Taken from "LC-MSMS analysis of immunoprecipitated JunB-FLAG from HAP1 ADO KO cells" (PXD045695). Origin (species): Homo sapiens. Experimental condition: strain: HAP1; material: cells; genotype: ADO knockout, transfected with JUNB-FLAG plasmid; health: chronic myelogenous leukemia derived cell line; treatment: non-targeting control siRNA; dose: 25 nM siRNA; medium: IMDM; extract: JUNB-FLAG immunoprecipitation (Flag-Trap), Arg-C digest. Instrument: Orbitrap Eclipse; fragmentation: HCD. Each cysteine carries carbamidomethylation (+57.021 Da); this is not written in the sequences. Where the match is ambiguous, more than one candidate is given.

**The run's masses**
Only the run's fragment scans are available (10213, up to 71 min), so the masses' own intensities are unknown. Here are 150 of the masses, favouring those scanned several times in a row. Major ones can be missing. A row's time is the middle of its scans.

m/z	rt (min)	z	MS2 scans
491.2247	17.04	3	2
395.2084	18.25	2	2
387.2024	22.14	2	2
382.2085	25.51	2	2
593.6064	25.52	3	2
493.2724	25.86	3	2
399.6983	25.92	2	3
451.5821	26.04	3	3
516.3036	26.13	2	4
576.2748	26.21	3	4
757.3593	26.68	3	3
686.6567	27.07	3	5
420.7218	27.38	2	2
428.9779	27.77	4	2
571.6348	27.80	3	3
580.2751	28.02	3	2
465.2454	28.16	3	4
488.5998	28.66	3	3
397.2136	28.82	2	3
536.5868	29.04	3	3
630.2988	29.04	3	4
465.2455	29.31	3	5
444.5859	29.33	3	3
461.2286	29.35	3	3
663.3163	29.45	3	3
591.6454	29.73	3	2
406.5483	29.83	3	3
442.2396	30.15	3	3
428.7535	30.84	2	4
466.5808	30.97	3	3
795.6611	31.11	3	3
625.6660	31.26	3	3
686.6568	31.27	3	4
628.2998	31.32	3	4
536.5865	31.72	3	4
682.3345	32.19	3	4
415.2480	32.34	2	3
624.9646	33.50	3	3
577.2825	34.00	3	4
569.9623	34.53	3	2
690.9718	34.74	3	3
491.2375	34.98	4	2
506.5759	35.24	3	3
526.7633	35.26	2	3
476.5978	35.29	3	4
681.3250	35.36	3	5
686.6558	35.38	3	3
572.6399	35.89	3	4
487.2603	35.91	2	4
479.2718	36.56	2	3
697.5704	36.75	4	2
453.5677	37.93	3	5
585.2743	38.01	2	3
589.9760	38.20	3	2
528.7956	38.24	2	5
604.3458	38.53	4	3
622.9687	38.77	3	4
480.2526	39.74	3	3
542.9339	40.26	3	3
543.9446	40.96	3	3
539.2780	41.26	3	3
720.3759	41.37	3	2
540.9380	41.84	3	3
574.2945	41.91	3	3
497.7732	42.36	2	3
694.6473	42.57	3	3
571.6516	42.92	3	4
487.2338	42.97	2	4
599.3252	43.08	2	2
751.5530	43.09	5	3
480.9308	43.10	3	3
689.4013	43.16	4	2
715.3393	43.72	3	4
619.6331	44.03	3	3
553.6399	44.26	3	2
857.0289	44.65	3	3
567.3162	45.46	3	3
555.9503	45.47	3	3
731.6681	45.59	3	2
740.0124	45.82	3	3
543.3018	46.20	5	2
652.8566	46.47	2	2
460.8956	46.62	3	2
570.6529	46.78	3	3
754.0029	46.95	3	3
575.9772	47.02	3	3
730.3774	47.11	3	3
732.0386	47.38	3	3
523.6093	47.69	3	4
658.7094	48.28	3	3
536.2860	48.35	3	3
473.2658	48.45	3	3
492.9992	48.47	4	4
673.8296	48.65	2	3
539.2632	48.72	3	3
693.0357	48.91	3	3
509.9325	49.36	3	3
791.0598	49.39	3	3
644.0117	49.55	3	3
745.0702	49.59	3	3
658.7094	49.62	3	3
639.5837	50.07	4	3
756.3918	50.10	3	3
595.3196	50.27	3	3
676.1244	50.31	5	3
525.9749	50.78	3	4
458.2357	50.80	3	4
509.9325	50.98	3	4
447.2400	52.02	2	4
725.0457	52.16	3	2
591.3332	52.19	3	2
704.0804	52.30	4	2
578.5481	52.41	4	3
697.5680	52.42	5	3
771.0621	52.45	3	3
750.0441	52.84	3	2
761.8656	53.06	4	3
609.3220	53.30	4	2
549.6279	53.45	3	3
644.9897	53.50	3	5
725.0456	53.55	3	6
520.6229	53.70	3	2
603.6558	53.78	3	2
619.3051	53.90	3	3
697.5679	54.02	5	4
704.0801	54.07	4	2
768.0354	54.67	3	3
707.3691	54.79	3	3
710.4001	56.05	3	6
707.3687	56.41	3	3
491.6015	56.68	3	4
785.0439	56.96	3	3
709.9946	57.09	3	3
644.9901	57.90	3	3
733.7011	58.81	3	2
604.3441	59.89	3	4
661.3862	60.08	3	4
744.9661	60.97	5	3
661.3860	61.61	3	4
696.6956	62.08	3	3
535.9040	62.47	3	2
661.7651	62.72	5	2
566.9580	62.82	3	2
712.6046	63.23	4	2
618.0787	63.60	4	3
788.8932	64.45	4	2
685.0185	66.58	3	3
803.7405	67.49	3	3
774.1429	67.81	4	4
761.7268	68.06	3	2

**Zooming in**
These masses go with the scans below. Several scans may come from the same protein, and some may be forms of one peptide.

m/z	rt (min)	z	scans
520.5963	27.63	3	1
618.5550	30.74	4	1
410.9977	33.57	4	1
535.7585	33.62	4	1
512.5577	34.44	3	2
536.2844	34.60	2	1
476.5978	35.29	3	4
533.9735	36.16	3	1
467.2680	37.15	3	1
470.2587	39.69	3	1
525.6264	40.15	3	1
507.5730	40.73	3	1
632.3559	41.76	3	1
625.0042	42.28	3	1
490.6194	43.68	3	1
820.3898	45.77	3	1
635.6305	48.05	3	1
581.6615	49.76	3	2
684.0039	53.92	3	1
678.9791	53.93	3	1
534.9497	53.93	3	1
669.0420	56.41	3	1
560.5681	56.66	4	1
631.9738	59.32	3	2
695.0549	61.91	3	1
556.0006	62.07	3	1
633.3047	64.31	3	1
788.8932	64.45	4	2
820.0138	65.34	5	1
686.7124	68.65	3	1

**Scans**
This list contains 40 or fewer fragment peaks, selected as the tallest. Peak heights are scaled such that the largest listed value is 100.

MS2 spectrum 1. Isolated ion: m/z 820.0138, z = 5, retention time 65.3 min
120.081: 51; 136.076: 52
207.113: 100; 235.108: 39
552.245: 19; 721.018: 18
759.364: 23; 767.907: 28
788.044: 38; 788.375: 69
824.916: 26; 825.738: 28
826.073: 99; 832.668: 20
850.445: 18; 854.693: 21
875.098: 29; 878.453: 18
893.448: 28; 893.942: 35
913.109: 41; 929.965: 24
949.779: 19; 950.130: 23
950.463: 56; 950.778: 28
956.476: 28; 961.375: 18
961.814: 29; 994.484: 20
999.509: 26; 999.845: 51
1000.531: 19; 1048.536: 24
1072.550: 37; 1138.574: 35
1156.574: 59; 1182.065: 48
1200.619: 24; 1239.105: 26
Assignments: 929.965 y16++, 994.484 y17++, 1156.574 y20++, 961.814 y25+++, 999.509 y26+++, 1048.536 y27+++, 1138.574 y30+++, 235.108 b2+, 956.476 y8-NH3+, 552.245 b5-H2O+, 207.113 a2+, 120.081 immonium F, 136.076 immonium Y, 999.845 y26+++ isotope
Top hit: SFYTAIAQAFLSNEKLPNLECIQNANKGTHTSLMQR
Match confidence: about even, 60%
Other possibilities: none close
From: E3 ubiquitin-protein ligase UBR5 (UBR5, O95071), if the peptide is right

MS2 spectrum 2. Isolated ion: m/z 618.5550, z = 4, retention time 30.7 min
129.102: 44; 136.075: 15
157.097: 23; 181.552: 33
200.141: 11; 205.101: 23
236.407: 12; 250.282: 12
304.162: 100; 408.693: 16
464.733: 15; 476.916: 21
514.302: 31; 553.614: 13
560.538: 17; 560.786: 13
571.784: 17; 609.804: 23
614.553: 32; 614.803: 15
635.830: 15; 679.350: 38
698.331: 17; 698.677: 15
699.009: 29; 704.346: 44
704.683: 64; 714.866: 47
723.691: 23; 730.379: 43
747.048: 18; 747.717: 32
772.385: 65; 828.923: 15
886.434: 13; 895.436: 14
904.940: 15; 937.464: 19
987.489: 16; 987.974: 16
Assignments: 304.162 y2+, 571.784 y9++, 635.830 y10++, 679.350 y11++, 714.866 y12++, 476.916 y12+++, 772.385 y13++, 828.923 y14++, 886.434 y15++, 987.489 y17++, 704.346 y18+++, 747.048 y19+++, 560.538 y19++++, 464.733 b8++, 205.101 a2+, 136.075 immonium Y, 560.786 y19++++ isotope, 704.683 y18+++ isotope
Top hit: TMKHTTDLDASKIRSGYFDER
Match confidence: almost certain, 99%
Other possibilities: none close
From: Creatine kinase U-type, mitochondrial (CKMT1A, P12532)

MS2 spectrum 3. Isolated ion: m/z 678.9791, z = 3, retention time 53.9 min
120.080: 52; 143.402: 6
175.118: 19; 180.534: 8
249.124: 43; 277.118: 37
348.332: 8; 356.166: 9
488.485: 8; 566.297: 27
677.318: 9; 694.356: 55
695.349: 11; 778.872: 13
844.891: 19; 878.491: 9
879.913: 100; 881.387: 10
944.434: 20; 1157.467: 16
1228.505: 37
Assignments: 175.118 y1+, 566.297 y4+, 694.356 y5+, 778.872 y12++, 879.913 y14++, 944.434 y15++, 277.118 b2+, 1157.467 b9+, 1228.505 b10+, 677.318 y5-NH3+, 249.124 a2+, 120.080 immonium F
Top hit: FEAMERYDDAIQLYDR
Match confidence: almost certain, 99%
Other possibilities: none close
From: ER membrane protein complex subunit 2 (EMC2, Q15006)

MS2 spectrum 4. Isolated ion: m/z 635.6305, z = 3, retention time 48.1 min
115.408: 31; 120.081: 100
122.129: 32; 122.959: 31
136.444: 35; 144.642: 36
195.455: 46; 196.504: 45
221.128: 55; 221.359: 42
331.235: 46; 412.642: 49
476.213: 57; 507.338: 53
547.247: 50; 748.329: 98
Assignments: 476.213 y4+, 547.247 y5+, 748.329 y7+, 120.081 immonium F
Top hit: GSKGFGFVTFENSADADR
Match confidence: about even, 60%
Other possibilities: none close
From: RNA binding protein fox-1 homolog 1 (RBFOX1, Q9NWB1) (or a close relative), if the peptide is right

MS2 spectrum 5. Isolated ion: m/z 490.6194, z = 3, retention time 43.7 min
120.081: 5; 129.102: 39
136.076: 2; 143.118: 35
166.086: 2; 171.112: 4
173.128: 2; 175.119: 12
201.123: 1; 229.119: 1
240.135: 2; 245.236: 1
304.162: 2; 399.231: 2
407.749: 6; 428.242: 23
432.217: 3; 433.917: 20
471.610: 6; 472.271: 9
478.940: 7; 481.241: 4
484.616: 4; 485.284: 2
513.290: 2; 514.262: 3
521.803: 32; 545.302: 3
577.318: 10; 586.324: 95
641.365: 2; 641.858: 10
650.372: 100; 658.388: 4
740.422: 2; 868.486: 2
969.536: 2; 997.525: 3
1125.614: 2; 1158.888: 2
Assignments: 175.119 y1+, 304.162 y2+, 432.217 y3+, 545.302 y4+, 658.388 y5+, 407.749 y6++, 472.271 y7++, 521.803 y8++, 586.324 y9++, 650.372 y10++, 433.917 y10+++, 471.610 y11+++, 171.112 b2+, 641.365 y5-NH3+, 399.231 y6-NH3++, 513.290 y8-NH3++, 577.318 y9-H2O++, 641.858 y10-NH3++, 143.118 a2+, 484.616 prec-H2O+++, 201.123 internal EV-CO, 229.119 internal EV, 514.262 internal EVER
Top hit: GLKEVERLIQER
Match confidence: almost certain, 99%
Other possibilities: none close
From: Creatine kinase U-type, mitochondrial (CKMT1A, P12532) (or a close relative)

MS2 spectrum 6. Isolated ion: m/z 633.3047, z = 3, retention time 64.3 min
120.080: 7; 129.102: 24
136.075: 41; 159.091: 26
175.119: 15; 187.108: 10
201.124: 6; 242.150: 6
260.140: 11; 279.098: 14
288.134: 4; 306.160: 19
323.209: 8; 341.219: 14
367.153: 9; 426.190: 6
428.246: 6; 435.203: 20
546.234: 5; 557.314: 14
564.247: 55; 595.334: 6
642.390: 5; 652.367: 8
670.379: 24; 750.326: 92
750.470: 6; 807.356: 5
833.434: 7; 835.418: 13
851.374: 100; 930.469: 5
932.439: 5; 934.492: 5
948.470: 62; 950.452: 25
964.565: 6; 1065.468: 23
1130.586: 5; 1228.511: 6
Assignments: 175.119 y1+, 306.160 y2+, 435.203 y3+, 564.247 y4+, 750.326 y5+, 851.374 y6+, 426.190 y6++, 1065.468 y8+, 242.150 b2+, 341.219 b3+, 428.246 b4+, 670.379 b6+, 833.434 b7+, 948.470 b8+, 546.234 y4-H2O+, 367.153 y5-NH3++, 932.439 y7-H2O+, 323.209 b3-H2O+, 652.367 b6-H2O+, 1130.586 b10-H2O+, 187.108 internal VS, 201.124 internal VT, 260.140 internal TW-CO, 279.098 internal YD, 288.134 internal TW, 136.075 immonium Y, 159.091 immonium W
Top hit: (+42.01)-AKVSELYDVTWEEMR
Match confidence: highly likely, 85%
Other possibilities: none close
From: ER membrane protein complex subunit 2 (EMC2, Q15006)

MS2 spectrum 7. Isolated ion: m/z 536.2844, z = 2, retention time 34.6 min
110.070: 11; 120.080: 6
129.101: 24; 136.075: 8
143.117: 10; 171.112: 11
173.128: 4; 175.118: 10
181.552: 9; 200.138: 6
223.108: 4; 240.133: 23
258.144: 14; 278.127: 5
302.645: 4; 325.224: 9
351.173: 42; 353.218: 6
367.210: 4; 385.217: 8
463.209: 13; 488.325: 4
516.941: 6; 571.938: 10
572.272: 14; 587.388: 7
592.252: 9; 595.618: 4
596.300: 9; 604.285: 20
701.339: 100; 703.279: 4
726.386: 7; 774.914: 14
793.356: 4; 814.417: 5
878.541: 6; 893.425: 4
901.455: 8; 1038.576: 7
Assignments: 175.118 y1+, 604.285 y5+, 302.645 y5++, 701.339 y6+, 351.173 y6++, 814.417 y7+, 901.455 y8+, 171.112 b2+, 258.144 b3+, 240.133 b3-H2O+, 353.218 b4-H2O+, 143.117 a2+
Top hit: GLSLPPACTR
Match confidence: almost certain, 99%
Other possibilities: none close
From: Creatine kinase U-type, mitochondrial (CKMT1A, P12532) (or a close relative)

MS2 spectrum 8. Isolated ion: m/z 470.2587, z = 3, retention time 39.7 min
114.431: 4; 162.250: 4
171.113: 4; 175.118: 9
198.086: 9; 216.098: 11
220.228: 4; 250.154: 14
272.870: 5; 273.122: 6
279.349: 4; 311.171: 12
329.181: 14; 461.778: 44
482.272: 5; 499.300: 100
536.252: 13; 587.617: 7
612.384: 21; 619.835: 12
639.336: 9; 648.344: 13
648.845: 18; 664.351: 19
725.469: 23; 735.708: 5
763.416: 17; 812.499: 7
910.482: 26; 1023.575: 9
Assignments: 175.118 y1+, 536.252 y4+, 664.351 y5+, 763.416 y6+, 910.482 y7+, 1023.575 y8+, 619.835 y10++, 648.344 y11++, 171.113 b2+, 639.336 y11-H2O++, 273.122 internal GSQ, 648.845 y11++ isotope
Top hit: LGSQIFVKEMTR
Match confidence: almost certain, 99%
Other possibilities: none close
From: Tight junction protein 2 (TJP2, Q9UDY2)
Likely also present: QSLLPINR (2+), giving 216.098 b2+, 329.181 b3+, 499.300 y4+, 612.384 y5+, 725.469 y6+, 812.499 y7+

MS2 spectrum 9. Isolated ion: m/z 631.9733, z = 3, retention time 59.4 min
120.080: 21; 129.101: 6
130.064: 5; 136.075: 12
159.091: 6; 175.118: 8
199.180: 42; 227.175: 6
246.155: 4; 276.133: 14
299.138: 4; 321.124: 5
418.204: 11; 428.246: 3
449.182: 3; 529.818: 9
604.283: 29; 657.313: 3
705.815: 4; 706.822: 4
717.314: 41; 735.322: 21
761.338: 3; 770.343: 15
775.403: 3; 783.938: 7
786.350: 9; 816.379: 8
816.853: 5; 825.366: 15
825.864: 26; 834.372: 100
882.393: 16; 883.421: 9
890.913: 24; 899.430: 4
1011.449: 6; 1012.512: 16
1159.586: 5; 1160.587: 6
Assignments: 175.118 y1+, 418.204 y3+, 604.283 y4+, 735.322 y5+, 882.393 y6+, 705.815 y10++, 770.343 y11++, 834.372 y12++, 890.913 y13++, 227.175 b2+, 1012.512 b8+, 1159.586 b9+, 717.314 y5-H2O+, 761.338 y11-H2O++, 825.366 y12-H2O++, 825.864 y12-NH3++, 199.180 a2+, 120.080 immonium F, 159.091 immonium W, 1160.587 b9+ isotope
Top hit: LIQERGWEFMWNER
Match confidence: almost certain, 99%
Other possibilities: none close
From: Creatine kinase U-type, mitochondrial (CKMT1A, P12532) (or a close relative)

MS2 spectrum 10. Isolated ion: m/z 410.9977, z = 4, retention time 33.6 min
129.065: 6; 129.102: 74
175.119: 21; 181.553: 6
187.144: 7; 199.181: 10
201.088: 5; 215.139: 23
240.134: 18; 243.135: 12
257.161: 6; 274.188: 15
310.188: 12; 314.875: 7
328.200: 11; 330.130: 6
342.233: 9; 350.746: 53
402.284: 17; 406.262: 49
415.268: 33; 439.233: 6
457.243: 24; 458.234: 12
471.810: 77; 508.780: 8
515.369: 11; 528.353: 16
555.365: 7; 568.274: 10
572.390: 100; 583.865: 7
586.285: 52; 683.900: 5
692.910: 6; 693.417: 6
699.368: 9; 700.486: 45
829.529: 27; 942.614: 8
Assignments: 175.119 y1+, 274.188 y2+, 402.284 y3+, 515.369 y4+, 572.390 y5+, 700.486 y6+, 350.746 y6++, 829.529 y7+, 415.268 y7++, 942.614 y8+, 471.810 y8++, 314.875 y8+++, 528.353 y9++, 692.910 y12++, 129.065 b2+, 257.161 b3+, 328.200 b4+, 457.243 b5+, 586.285 b6+, 699.368 b7+, 555.365 y5-NH3+, 342.233 y6-NH3++, 406.262 y7-H2O++, 583.865 y10-H2O++, 240.134 b3-NH3+, 310.188 b4-H2O+, 439.233 b5-H2O+, 568.274 b6-H2O+, 201.088 internal AE, 215.139 internal EI-CO, 243.135 internal EI, 330.130 internal AEE, 693.417 y12++ isotope
Top hit: GAKAEEILEKGLKVR
Match confidence: almost certain, 99%
Other possibilities: none close
From: Large ribosomal subunit protein uL5 (RPL11, P62913)

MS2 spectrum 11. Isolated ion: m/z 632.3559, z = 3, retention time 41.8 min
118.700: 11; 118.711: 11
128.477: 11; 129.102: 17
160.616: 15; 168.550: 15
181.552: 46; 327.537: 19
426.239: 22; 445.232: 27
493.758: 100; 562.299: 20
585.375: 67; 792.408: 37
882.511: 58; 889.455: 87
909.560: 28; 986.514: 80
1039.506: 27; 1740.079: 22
Assignments: 562.299 y5+, 792.408 y7+, 889.455 y8+, 445.232 y8++, 986.514 y9+, 493.758 y9++, 909.560 b8+
Top hit: LKLLQNAQPPMVTNTAR
Match confidence: highly likely, 90%
Other possibilities: none close
From: Fidgetin-like protein 1 (FIGNL1, Q6PIW4)

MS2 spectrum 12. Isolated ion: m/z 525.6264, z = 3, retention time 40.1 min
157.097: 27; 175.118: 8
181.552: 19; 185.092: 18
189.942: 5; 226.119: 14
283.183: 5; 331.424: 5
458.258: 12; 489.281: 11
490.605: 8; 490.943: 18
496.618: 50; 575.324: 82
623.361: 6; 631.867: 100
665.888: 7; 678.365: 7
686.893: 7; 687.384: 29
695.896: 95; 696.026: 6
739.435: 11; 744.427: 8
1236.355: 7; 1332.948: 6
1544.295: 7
Assignments: 175.118 y1+, 489.281 y7++, 575.324 y9++, 631.867 y10++, 695.896 y11++, 744.427 y12++, 496.618 y12+++, 185.092 b2+, 623.361 y10-NH3++, 686.893 y11-H2O++, 687.384 y11-NH3++, 157.097 a2+, 226.119 internal PQ
Top hit: SPQLTAYREQLLR
Match confidence: almost certain, 99%
Other possibilities: none close
From: Protein TANC2 (TANC2, Q9HCD6)

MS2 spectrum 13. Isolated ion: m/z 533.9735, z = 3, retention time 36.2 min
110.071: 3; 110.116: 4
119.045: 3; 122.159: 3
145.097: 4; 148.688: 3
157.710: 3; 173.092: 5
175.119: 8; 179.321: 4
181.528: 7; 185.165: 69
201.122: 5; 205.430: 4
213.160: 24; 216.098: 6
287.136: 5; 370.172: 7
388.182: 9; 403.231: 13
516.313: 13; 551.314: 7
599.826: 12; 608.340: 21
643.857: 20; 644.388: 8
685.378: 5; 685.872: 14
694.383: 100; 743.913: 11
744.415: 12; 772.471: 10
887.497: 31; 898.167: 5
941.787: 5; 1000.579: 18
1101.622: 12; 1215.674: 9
Assignments: 175.119 y1+, 403.231 y3+, 516.313 y4+, 772.471 y6+, 887.497 y7+, 1000.579 y8+, 1101.622 y9+, 551.314 y9++, 1215.674 y10+, 608.340 y10++, 643.857 y11++, 694.383 y12++, 743.913 y13++, 213.160 b2+, 287.136 y2-NH3+, 599.826 y10-NH3++, 685.378 y12-H2O++, 685.872 y12-NH3++, 185.165 a2+, 145.097 internal TA-CO, 173.092 internal TA, 201.122 internal VT, 216.098 internal NT, 388.182 internal TANT, 744.415 y13++ isotope
Top hit: LVTANTIDQKIVER
Match confidence: almost certain, 99%
Other possibilities: none close
From: Lymphoid-specific helicase (HELLS, Q9NRZ9)

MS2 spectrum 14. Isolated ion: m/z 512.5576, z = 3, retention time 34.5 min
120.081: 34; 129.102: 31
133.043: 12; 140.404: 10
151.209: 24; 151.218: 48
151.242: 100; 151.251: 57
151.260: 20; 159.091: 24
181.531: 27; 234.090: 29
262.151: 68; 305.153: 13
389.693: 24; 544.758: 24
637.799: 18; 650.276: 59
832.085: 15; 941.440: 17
Assignments: 262.151 y2+, 650.276 y6+, 389.693 y7++, 941.440 y8+, 544.758 y9++, 637.799 y10++, 133.043 a1+, 234.090 a2+, 120.081 immonium F, 159.091 immonium W
Top hit: CTWFYKGDTDSR
Match confidence: almost certain, 99%
Other possibilities: none close
From: SEC23-interacting protein (SEC23IP, Q9Y6Y8)

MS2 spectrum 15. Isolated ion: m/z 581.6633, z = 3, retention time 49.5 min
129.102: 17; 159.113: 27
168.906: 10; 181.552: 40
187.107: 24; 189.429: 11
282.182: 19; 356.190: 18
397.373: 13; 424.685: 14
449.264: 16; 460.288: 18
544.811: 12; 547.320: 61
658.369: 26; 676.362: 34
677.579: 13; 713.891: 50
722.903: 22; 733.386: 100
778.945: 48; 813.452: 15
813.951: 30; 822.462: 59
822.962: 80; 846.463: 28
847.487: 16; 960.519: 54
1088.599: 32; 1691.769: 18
Assignments: 460.288 y4+, 547.320 y5+, 676.362 y6+, 733.386 y7+, 846.463 y8+, 960.519 y9+, 1088.599 y10+, 544.811 y10++, 658.369 y12++, 778.945 y14++, 822.462 y15++, 187.107 b2+, 449.264 b8++, 713.891 y13-NH3++, 813.452 y15-H2O++, 813.951 y15-NH3++, 282.182 b3-H2O+, 159.113 a2+, 356.190 internal LQN, 822.962 y15++ isotope
Top hit: VSLQNLKNLGESATLR
Match confidence: almost certain, 99%
Other possibilities: none close
From: Zinc finger HIT domain-containing protein 3 (ZNHIT3, Q15649)

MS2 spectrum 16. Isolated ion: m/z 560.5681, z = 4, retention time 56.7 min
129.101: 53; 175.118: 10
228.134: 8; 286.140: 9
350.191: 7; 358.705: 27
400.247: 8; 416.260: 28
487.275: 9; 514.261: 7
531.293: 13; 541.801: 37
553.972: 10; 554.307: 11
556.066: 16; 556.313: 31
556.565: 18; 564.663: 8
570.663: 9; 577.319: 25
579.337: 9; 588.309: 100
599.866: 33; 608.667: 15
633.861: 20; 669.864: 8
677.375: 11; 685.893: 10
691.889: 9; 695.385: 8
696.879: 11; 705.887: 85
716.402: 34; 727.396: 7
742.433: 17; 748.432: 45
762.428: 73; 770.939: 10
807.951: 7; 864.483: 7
Assignments: 175.118 y1+, 416.260 y4+, 588.309 y6+, 716.402 y7+, 358.705 y7++, 487.275 y10++, 579.337 y12++, 514.261 b4+, 541.801 b9++, 577.319 b10++, 633.861 b11++, 677.375 b12++, 705.887 b13++, 762.428 b14++, 608.667 b17+++, 350.191 y7-NH3++, 727.396 y15-NH3++, 696.879 b13-H2O++, 556.066 prec-H2O++++, 556.313 prec-NH3++++, 286.140 internal VDA, 556.565 prec-NH3++++ isotope
Top hit: REVERVVVDALSGLKGDLAGR
Match confidence: almost certain, 99%
Other possibilities: none close
From: Creatine kinase U-type, mitochondrial (CKMT1A, P12532)

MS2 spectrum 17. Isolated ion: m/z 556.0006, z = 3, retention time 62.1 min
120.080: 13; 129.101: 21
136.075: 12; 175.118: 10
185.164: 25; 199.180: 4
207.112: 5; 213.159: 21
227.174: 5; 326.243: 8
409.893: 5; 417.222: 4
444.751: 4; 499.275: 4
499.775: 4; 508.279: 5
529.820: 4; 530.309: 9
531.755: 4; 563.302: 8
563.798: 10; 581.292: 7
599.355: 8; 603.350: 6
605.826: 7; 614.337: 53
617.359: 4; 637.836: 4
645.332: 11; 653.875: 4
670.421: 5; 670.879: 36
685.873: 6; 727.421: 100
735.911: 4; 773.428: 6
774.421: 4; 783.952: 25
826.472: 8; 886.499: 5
Assignments: 175.118 y1+, 617.359 y5+, 444.751 y7++, 614.337 y10++, 670.879 y11++, 727.421 y12++, 213.159 b2+, 326.243 b3+, 599.355 y5-H2O+, 605.826 y10-NH3++, 185.164 a2+, 199.180 internal LL-CO, 227.174 internal LL
Top hit: VLLLPLERDSELLR
Match confidence: almost certain, 99%
Other possibilities: none close
From: E3 ubiquitin-protein ligase UBR5 (UBR5, O95071)

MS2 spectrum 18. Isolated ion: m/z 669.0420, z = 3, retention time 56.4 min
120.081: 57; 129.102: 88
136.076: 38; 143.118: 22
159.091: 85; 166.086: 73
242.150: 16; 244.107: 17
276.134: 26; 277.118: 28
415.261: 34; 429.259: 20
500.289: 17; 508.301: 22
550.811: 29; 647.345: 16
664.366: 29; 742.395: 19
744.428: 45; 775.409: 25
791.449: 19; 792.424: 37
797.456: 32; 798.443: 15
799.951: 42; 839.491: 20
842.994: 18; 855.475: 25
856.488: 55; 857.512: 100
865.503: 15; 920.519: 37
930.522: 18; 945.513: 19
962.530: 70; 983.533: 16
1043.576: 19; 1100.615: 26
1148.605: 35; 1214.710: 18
Assignments: 166.086 y1+, 664.366 y5+, 792.424 y6+, 962.530 y8+, 1148.605 y9+, 744.428 b7+, 857.512 b8+, 429.259 b8++, 1043.576 b9+, 1100.615 b10+, 550.811 b10++, 799.951 b14++, 856.488 b15++, 920.519 b16++, 276.134 y2-H2O+, 277.118 y2-NH3+, 647.345 y5-NH3+, 775.409 y6-NH3+, 945.513 y8-NH3+, 839.491 b8-H2O+, 791.449 b14-NH3++, 242.150 internal IQ, 244.107 internal WG, 120.081 immonium F, 159.091 immonium W
Top hit: LKKSADTLWGIQKELQF
Match confidence: almost certain, 98%
Other possibilities: none close
From: L-lactate dehydrogenase A chain (LDHA, P00338)

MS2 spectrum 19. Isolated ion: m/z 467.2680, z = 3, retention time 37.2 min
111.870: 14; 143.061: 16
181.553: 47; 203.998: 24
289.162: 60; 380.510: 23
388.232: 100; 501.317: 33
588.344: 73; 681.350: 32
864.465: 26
Assignments: 289.162 y3+, 388.232 y4+, 501.317 y5+, 588.344 y6+, 681.350 b7-H2O+
Top hit: EPSKSLGISIVGGR
Match confidence: highly likely, 90%
Other possibilities: none close
From: Multiple PDZ domain protein (MPDZ, O75970)

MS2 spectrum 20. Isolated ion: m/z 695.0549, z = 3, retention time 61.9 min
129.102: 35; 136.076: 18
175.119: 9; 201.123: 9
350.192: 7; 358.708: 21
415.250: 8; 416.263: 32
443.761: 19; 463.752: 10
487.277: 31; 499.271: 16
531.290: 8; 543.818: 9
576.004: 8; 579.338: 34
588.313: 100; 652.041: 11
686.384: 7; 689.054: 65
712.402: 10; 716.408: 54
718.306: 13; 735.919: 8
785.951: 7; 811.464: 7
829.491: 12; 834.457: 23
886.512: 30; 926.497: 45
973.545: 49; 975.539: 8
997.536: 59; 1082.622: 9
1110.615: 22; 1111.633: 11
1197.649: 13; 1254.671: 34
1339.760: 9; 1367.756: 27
Against scan 16, this peptide measures about 156.10 Da lighter. Recurring here: that scan's y1+, y4+, y6+, y7+, y7++, y10++ and y12++. Moved by the same mass, divided by the ion's charge: scan 16's b9++ to 463.752 (b8++ here), b10++ to 499.271 (b9++ here).
Assignments: 175.119 y1+, 416.263 y4+, 531.290 y5+, 588.313 y6+, 716.408 y7+, 358.708 y7++, 829.491 y8+, 415.250 y8++, 886.512 y9+, 443.761 y9++, 973.545 y10+, 487.277 y10++, 543.818 y11++, 579.338 y12++, 686.384 y14++, 735.919 y15++, 576.004 y17+++, 652.041 y19+++, 712.402 b6+, 811.464 b7+, 926.497 b8+, 463.752 b8++, 997.536 b9+, 499.271 b9++, 1110.615 b10+, 1197.649 b11+, 1254.671 b12+, 1367.756 b13+, 834.457 b16++, 350.192 y7-NH3++, 201.123 a2+, 1082.622 a10+, 1339.760 a13+, 689.054 prec-H2O+++
Top hit: EVERVVVDALSGLKGDLAGR
Match confidence: almost certain, 99%
Other possibilities: none close
From: Creatine kinase U-type, mitochondrial (CKMT1A, P12532)

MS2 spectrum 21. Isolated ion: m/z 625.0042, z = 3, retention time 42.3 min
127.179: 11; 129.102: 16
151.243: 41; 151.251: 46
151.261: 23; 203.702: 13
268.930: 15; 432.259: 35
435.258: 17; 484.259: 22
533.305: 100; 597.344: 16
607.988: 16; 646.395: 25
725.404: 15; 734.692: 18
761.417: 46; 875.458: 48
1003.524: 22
Assignments: 432.259 y4+, 533.305 y5+, 646.395 y6+, 761.417 y7+, 875.458 y8+, 1003.524 y9+, 484.259 b4-NH3+, 597.344 b5-NH3+, 725.404 b6-NH3+
Top hit: QMKLLQQQNDITGLSR
Match confidence: highly likely, 90%
Other possibilities: none close
From: E3 ubiquitin-protein ligase TRIM33 (TRIM33, Q9UPN9)

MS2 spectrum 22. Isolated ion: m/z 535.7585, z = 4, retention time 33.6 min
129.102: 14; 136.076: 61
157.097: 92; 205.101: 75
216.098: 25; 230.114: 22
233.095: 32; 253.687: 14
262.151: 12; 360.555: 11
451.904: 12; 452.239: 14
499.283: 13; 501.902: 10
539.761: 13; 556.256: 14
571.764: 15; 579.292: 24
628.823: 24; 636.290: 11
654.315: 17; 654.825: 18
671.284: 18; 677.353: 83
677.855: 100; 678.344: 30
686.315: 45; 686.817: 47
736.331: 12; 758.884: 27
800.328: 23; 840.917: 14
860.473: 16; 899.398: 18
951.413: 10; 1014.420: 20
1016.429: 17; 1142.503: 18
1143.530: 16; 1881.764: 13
Assignments: 579.292 y9++, 628.823 y10++, 677.353 y11++, 451.904 y11+++, 758.884 y12++, 216.098 b2+, 136.076 immonium Y, 452.239 y11+++ isotope, 677.855 y11++ isotope
Top hit: SQSASYYPVCHSKLDLER
Match confidence: highly likely, 90%
Other possibilities: none close
From: Protein TANC2 (TANC2, Q9HCD6)
Likely also present: TMTQKDVEDM(+15.99)FSR (3+), giving 233.095 b2+, 262.151 y2+, 556.256 y4+, 671.284 y5+, 800.328 y6+, 899.398 y7+, 1014.420 y8+

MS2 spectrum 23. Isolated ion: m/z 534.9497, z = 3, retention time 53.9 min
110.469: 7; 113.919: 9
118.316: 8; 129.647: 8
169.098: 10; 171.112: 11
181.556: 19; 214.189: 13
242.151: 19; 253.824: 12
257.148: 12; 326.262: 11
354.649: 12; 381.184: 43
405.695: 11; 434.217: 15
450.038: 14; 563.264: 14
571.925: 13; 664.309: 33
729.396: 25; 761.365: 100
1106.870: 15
Assignments: 434.217 y3+, 563.264 y4+, 664.309 y5+, 761.365 y6+, 381.184 y6++, 242.151 b2+, 729.396 b6+
Top hit: LQLKDMIPTEMQR
Match confidence: almost certain, 99%
Other possibilities: none close
From: Rho guanine nucleotide exchange factor 1 (ARHGEF1, Q92888)

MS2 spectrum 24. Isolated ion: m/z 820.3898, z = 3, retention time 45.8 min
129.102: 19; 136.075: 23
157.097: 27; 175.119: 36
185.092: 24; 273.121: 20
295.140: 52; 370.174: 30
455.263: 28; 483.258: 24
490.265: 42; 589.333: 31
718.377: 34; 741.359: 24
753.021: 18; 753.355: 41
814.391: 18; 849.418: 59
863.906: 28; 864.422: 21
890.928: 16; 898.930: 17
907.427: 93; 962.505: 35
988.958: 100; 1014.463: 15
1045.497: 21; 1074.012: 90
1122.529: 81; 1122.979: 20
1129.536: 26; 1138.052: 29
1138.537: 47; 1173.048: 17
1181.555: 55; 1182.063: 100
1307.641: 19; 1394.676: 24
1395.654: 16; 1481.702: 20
Assignments: 175.119 y1+, 490.265 y4+, 589.333 y5+, 718.377 y6+, 849.418 y7+, 962.505 y8+, 1122.529 y9+, 1307.641 y11+, 1394.676 y12+, 1481.702 y13+, 741.359 y13++, 863.906 y16++, 988.958 y18++, 1045.497 y19++, 1074.012 y20++, 1138.052 y21++, 1181.555 y22++, 185.092 b2+, 370.174 b4+, 483.258 b5+, 907.427 b9+, 273.121 y2-NH3+, 1129.536 y21-NH3++, 1173.048 y22-NH3++, 295.140 b3-H2O+, 157.097 a2+, 455.263 a5+, 814.391 prec-H2O+++, 136.075 immonium Y, 1182.063 y22++ isotope
Top hit: PSQGLYSSSASSGKCLMEVTVDR
Match confidence: almost certain, 99%
Other possibilities: none close
From: E3 ubiquitin-protein ligase UBR5 (UBR5, O95071)

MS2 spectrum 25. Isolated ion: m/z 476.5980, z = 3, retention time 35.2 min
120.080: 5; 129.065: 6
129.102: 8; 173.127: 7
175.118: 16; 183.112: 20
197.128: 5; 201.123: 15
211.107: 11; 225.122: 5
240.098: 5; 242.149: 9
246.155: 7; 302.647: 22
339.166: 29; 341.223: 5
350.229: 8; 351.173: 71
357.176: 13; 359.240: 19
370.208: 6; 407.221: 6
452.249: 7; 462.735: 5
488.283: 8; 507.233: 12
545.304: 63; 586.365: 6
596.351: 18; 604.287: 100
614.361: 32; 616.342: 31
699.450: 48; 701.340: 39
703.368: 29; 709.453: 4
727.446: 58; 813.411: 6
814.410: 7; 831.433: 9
Against scan 7, the neutral mass is about 356.22 Da heavier. Shared peaks include that scan's y1+, y5+, y5++, y6+ and y6++. Moved by the same mass: scan 7's b3+ to 614.361 (b6+ here).
Assignments: 175.118 y1+, 507.233 y4+, 604.287 y5+, 302.647 y5++, 701.340 y6+, 351.173 y6++, 201.123 b2+, 614.361 b6+, 727.446 b7+, 183.112 b2-H2O+, 596.351 b6-H2O+, 488.283 b10-NH3++, 173.127 a2+, 586.365 a6+, 699.450 a7+
Top hit: SIRGLSLPPACTR
Match confidence: almost certain, 99%
Other possibilities: none close
From: Creatine kinase U-type, mitochondrial (CKMT1A, P12532) (or a close relative)

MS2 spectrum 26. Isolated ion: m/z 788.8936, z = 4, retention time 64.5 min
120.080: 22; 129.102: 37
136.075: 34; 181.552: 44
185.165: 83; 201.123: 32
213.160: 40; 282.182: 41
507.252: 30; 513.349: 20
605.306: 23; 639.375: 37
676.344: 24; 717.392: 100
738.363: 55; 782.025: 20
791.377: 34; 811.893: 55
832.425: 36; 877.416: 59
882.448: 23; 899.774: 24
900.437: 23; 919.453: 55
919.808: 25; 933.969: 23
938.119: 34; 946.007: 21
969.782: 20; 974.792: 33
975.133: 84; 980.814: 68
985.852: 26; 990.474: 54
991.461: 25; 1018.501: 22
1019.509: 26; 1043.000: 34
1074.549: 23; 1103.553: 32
Assignments: 507.252 y5+, 717.392 y7+, 832.425 y8+, 1074.549 y10+, 738.363 y14++, 811.893 y15++, 877.416 y16++, 933.969 y17++, 1043.000 y19++, 899.774 y24+++, 938.119 y25+++, 980.814 y26+++, 1018.501 y27+++, 213.160 b2+, 990.474 y18-H2O++, 185.165 a2+, 201.123 internal LS, 120.080 immonium F
Top hit: VLQDWNALKSMIMFGSQENKDPLSASSR
Match confidence: highly likely, 90%
Other possibilities: none close
From: E3 ubiquitin-protein ligase UBR5 (UBR5, O95071)

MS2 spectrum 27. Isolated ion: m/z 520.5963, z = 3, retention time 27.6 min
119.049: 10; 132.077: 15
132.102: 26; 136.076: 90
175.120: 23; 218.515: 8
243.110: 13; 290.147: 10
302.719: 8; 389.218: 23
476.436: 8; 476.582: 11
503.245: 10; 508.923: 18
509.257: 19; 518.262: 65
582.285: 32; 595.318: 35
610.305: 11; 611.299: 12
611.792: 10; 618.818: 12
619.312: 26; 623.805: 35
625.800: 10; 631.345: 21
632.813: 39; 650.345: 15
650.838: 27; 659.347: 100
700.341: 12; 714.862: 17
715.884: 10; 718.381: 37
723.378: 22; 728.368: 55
Assignments: 175.120 y1+, 290.147 y2+, 389.218 y3+, 518.262 y4+, 631.345 y5+, 718.381 y6+, 595.318 y10++, 659.347 y11++, 723.378 y12++, 243.110 b2+, 650.345 y11-H2O++, 650.838 y11-NH3++, 714.862 y12-NH3++
Top hit: NQQSRDLSLEVDR
Match confidence: almost certain, 99%
Other possibilities: none close
From: E3 ubiquitin-protein ligase UBR5 (UBR5, O95071)

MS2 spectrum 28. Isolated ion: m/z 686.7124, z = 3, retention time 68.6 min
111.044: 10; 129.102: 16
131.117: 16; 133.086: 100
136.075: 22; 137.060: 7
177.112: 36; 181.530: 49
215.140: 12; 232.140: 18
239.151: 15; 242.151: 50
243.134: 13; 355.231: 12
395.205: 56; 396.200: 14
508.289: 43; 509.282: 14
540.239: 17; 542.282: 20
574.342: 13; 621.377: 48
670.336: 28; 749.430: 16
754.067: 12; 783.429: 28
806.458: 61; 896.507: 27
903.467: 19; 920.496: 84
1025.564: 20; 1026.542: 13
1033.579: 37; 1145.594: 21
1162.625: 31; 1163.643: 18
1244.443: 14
Assignments: 232.140 y2+, 395.205 y3+, 508.289 y4+, 621.377 y5+, 749.430 y6+, 806.458 y7+, 920.496 y8+, 1033.579 y9+, 1162.625 y10+, 242.151 b2+, 355.231 b3+, 670.336 b6+, 783.429 b7+, 896.507 b8+, 1025.564 b9+, 903.467 y8-NH3+, 1145.594 y10-NH3+, 215.140 internal EL-CO, 243.134 internal EL, 136.075 immonium Y
Top hit: LQIADELLEINGQILYGR
Match confidence: almost certain, 99%
Other possibilities: none close
From: Multiple PDZ domain protein (MPDZ, O75970)

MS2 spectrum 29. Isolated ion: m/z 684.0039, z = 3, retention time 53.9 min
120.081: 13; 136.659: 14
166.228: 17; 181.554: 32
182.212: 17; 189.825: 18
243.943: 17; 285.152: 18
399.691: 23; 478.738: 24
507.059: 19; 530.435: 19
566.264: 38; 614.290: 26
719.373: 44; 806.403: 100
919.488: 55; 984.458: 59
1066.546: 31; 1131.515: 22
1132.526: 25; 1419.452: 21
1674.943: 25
Assignments: 719.373 y7+, 806.403 y8+, 919.488 y9+, 1066.546 y10+, 614.290 b6+, 399.691 b8++, 984.458 b9+, 1131.515 b10+, 566.264 b10++, 120.081 immonium F, 1132.526 b10+ isotope
Top hit: PGRTSDSPWFLSGSETLGR
Match confidence: highly likely, 90%
Other possibilities: none close
From: E3 ubiquitin-protein ligase UBR5 (UBR5, O95071)

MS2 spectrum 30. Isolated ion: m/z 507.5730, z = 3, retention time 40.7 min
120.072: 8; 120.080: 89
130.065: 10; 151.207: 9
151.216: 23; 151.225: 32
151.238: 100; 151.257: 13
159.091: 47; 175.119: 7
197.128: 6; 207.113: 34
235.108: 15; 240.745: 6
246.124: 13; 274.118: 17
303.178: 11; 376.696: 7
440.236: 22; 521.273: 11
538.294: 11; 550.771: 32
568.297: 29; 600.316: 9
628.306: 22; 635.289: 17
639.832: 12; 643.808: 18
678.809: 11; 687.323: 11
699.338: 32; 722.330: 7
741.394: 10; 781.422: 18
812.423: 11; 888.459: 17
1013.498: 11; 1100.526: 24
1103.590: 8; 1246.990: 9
Assignments: 175.119 y1+, 303.178 y2+, 440.236 y3+, 568.297 y4+, 699.338 y5+, 812.423 y6+, 1013.498 y8+, 1100.526 y9+, 550.771 y9++, 643.808 y10++, 687.323 y11++, 235.108 b2+, 678.809 y11-NH3++, 207.113 a2+, 246.124 internal SW-CO, 274.118 internal SW, 120.080 immonium F, 159.091 immonium W
Top hit: FSWSSNLMQHQR
Match confidence: almost certain, 99%
Other possibilities: none close
From: Zinc finger protein 787 (ZNF787, Q6DD87)
Likely also present: ERENVLFLTSGTR (3+), giving 521.273 y5+, 628.306 b5+, 741.394 b6+, 781.422 y7+, 888.459 b7+

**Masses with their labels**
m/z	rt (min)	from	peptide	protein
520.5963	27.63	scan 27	NQQSRDLSLEVDR	UBR5
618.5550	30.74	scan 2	TMKHTTDLDASKIRSGYFDER	CKMT1A
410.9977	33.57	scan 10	GAKAEEILEKGLKVR	RPL11
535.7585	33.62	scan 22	SQSASYYPVCHSKLDLER	TANC2
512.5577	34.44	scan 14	CTWFYKGDTDSR	SEC23IP
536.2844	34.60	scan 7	GLSLPPACTR	CKMT1A (or a close relative)
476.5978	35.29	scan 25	SIRGLSLPPACTR	CKMT1A (or a close relative)
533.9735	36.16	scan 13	LVTANTIDQKIVER	HELLS
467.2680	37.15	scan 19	EPSKSLGISIVGGR	MPDZ
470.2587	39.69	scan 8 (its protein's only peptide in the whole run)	LGSQIFVKEMTR	TJP2 (rests on one peptide)
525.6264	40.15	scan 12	SPQLTAYREQLLR	TANC2
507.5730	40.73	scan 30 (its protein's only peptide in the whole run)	FSWSSNLMQHQR	ZNF787 (rests on one peptide)
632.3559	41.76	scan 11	LKLLQNAQPPMVTNTAR	FIGNL1
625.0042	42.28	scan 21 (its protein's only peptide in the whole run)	QMKLLQQQNDITGLSR	TRIM33 (rests on one peptide)
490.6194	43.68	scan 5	GLKEVERLIQER	CKMT1A (or a close relative)
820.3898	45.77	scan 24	PSQGLYSSSASSGKCLMEVTVDR	UBR5
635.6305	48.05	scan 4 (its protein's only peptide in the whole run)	GSKGFGFVTFENSADADR (uncertain)	RBFOX1 (or a close relative), if the peptide is right (rests on one peptide)
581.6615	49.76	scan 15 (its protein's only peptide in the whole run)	VSLQNLKNLGESATLR	ZNHIT3 (rests on one peptide)
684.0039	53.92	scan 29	PGRTSDSPWFLSGSETLGR	UBR5
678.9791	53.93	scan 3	FEAMERYDDAIQLYDR	EMC2
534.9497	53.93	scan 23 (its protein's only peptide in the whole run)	LQLKDMIPTEMQR	ARHGEF1 (rests on one peptide)
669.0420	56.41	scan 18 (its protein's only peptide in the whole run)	LKKSADTLWGIQKELQF	LDHA (rests on one peptide)
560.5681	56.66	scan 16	REVERVVVDALSGLKGDLAGR	CKMT1A
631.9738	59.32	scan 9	LIQERGWEFMWNER	CKMT1A (or a close relative)
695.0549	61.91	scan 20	EVERVVVDALSGLKGDLAGR	CKMT1A
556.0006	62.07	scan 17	VLLLPLERDSELLR	UBR5
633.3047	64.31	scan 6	(+42.01)-AKVSELYDVTWEEMR	EMC2
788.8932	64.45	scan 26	VLQDWNALKSMIMFGSQENKDPLSASSR	UBR5
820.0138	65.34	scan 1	SFYTAIAQAFLSNEKLPNLECIQNANKGTHTSLMQR (uncertain)	UBR5, if the peptide is right
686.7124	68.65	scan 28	LQIADELLEINGQILYGR	MPDZ

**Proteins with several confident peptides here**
- Scans 2, 5, 7, 9, 16, 20 and 25: 7 peptides of Creatine kinase U-type, mitochondrial (CKMT1A, P12532). These scans cover residues 137-157, 169-181, 185-205 and 289-309 of its 417 residues. 4 of the peptides could also come from a close relative.
- Scans 3 and 6: 2 peptides of ER membrane protein complex subunit 2 (EMC2, Q15006). These scans cover residues 2-16 and 97-112 of its 297 residues.
- Scans 12 and 22: 2 peptides of Protein TANC2 (TANC2, Q9HCD6). These scans cover residues 482-494 and 1720-1737 of its 1990 residues.
- Scans 17, 24, 26, 27 and 29: 5 peptides of E3 ubiquitin-protein ligase UBR5 (UBR5, O95071). These scans cover residues 104-122, 296-309, 1332-1359, 2070-2092 and 2234-2246 of its 2799 residues. Scan 1 may belong here too.
- Scans 19 and 28: 2 peptides of Multiple PDZ domain protein (MPDZ, O75970). These scans cover residues 1157-1170 and 1392-1409 of its 2070 residues.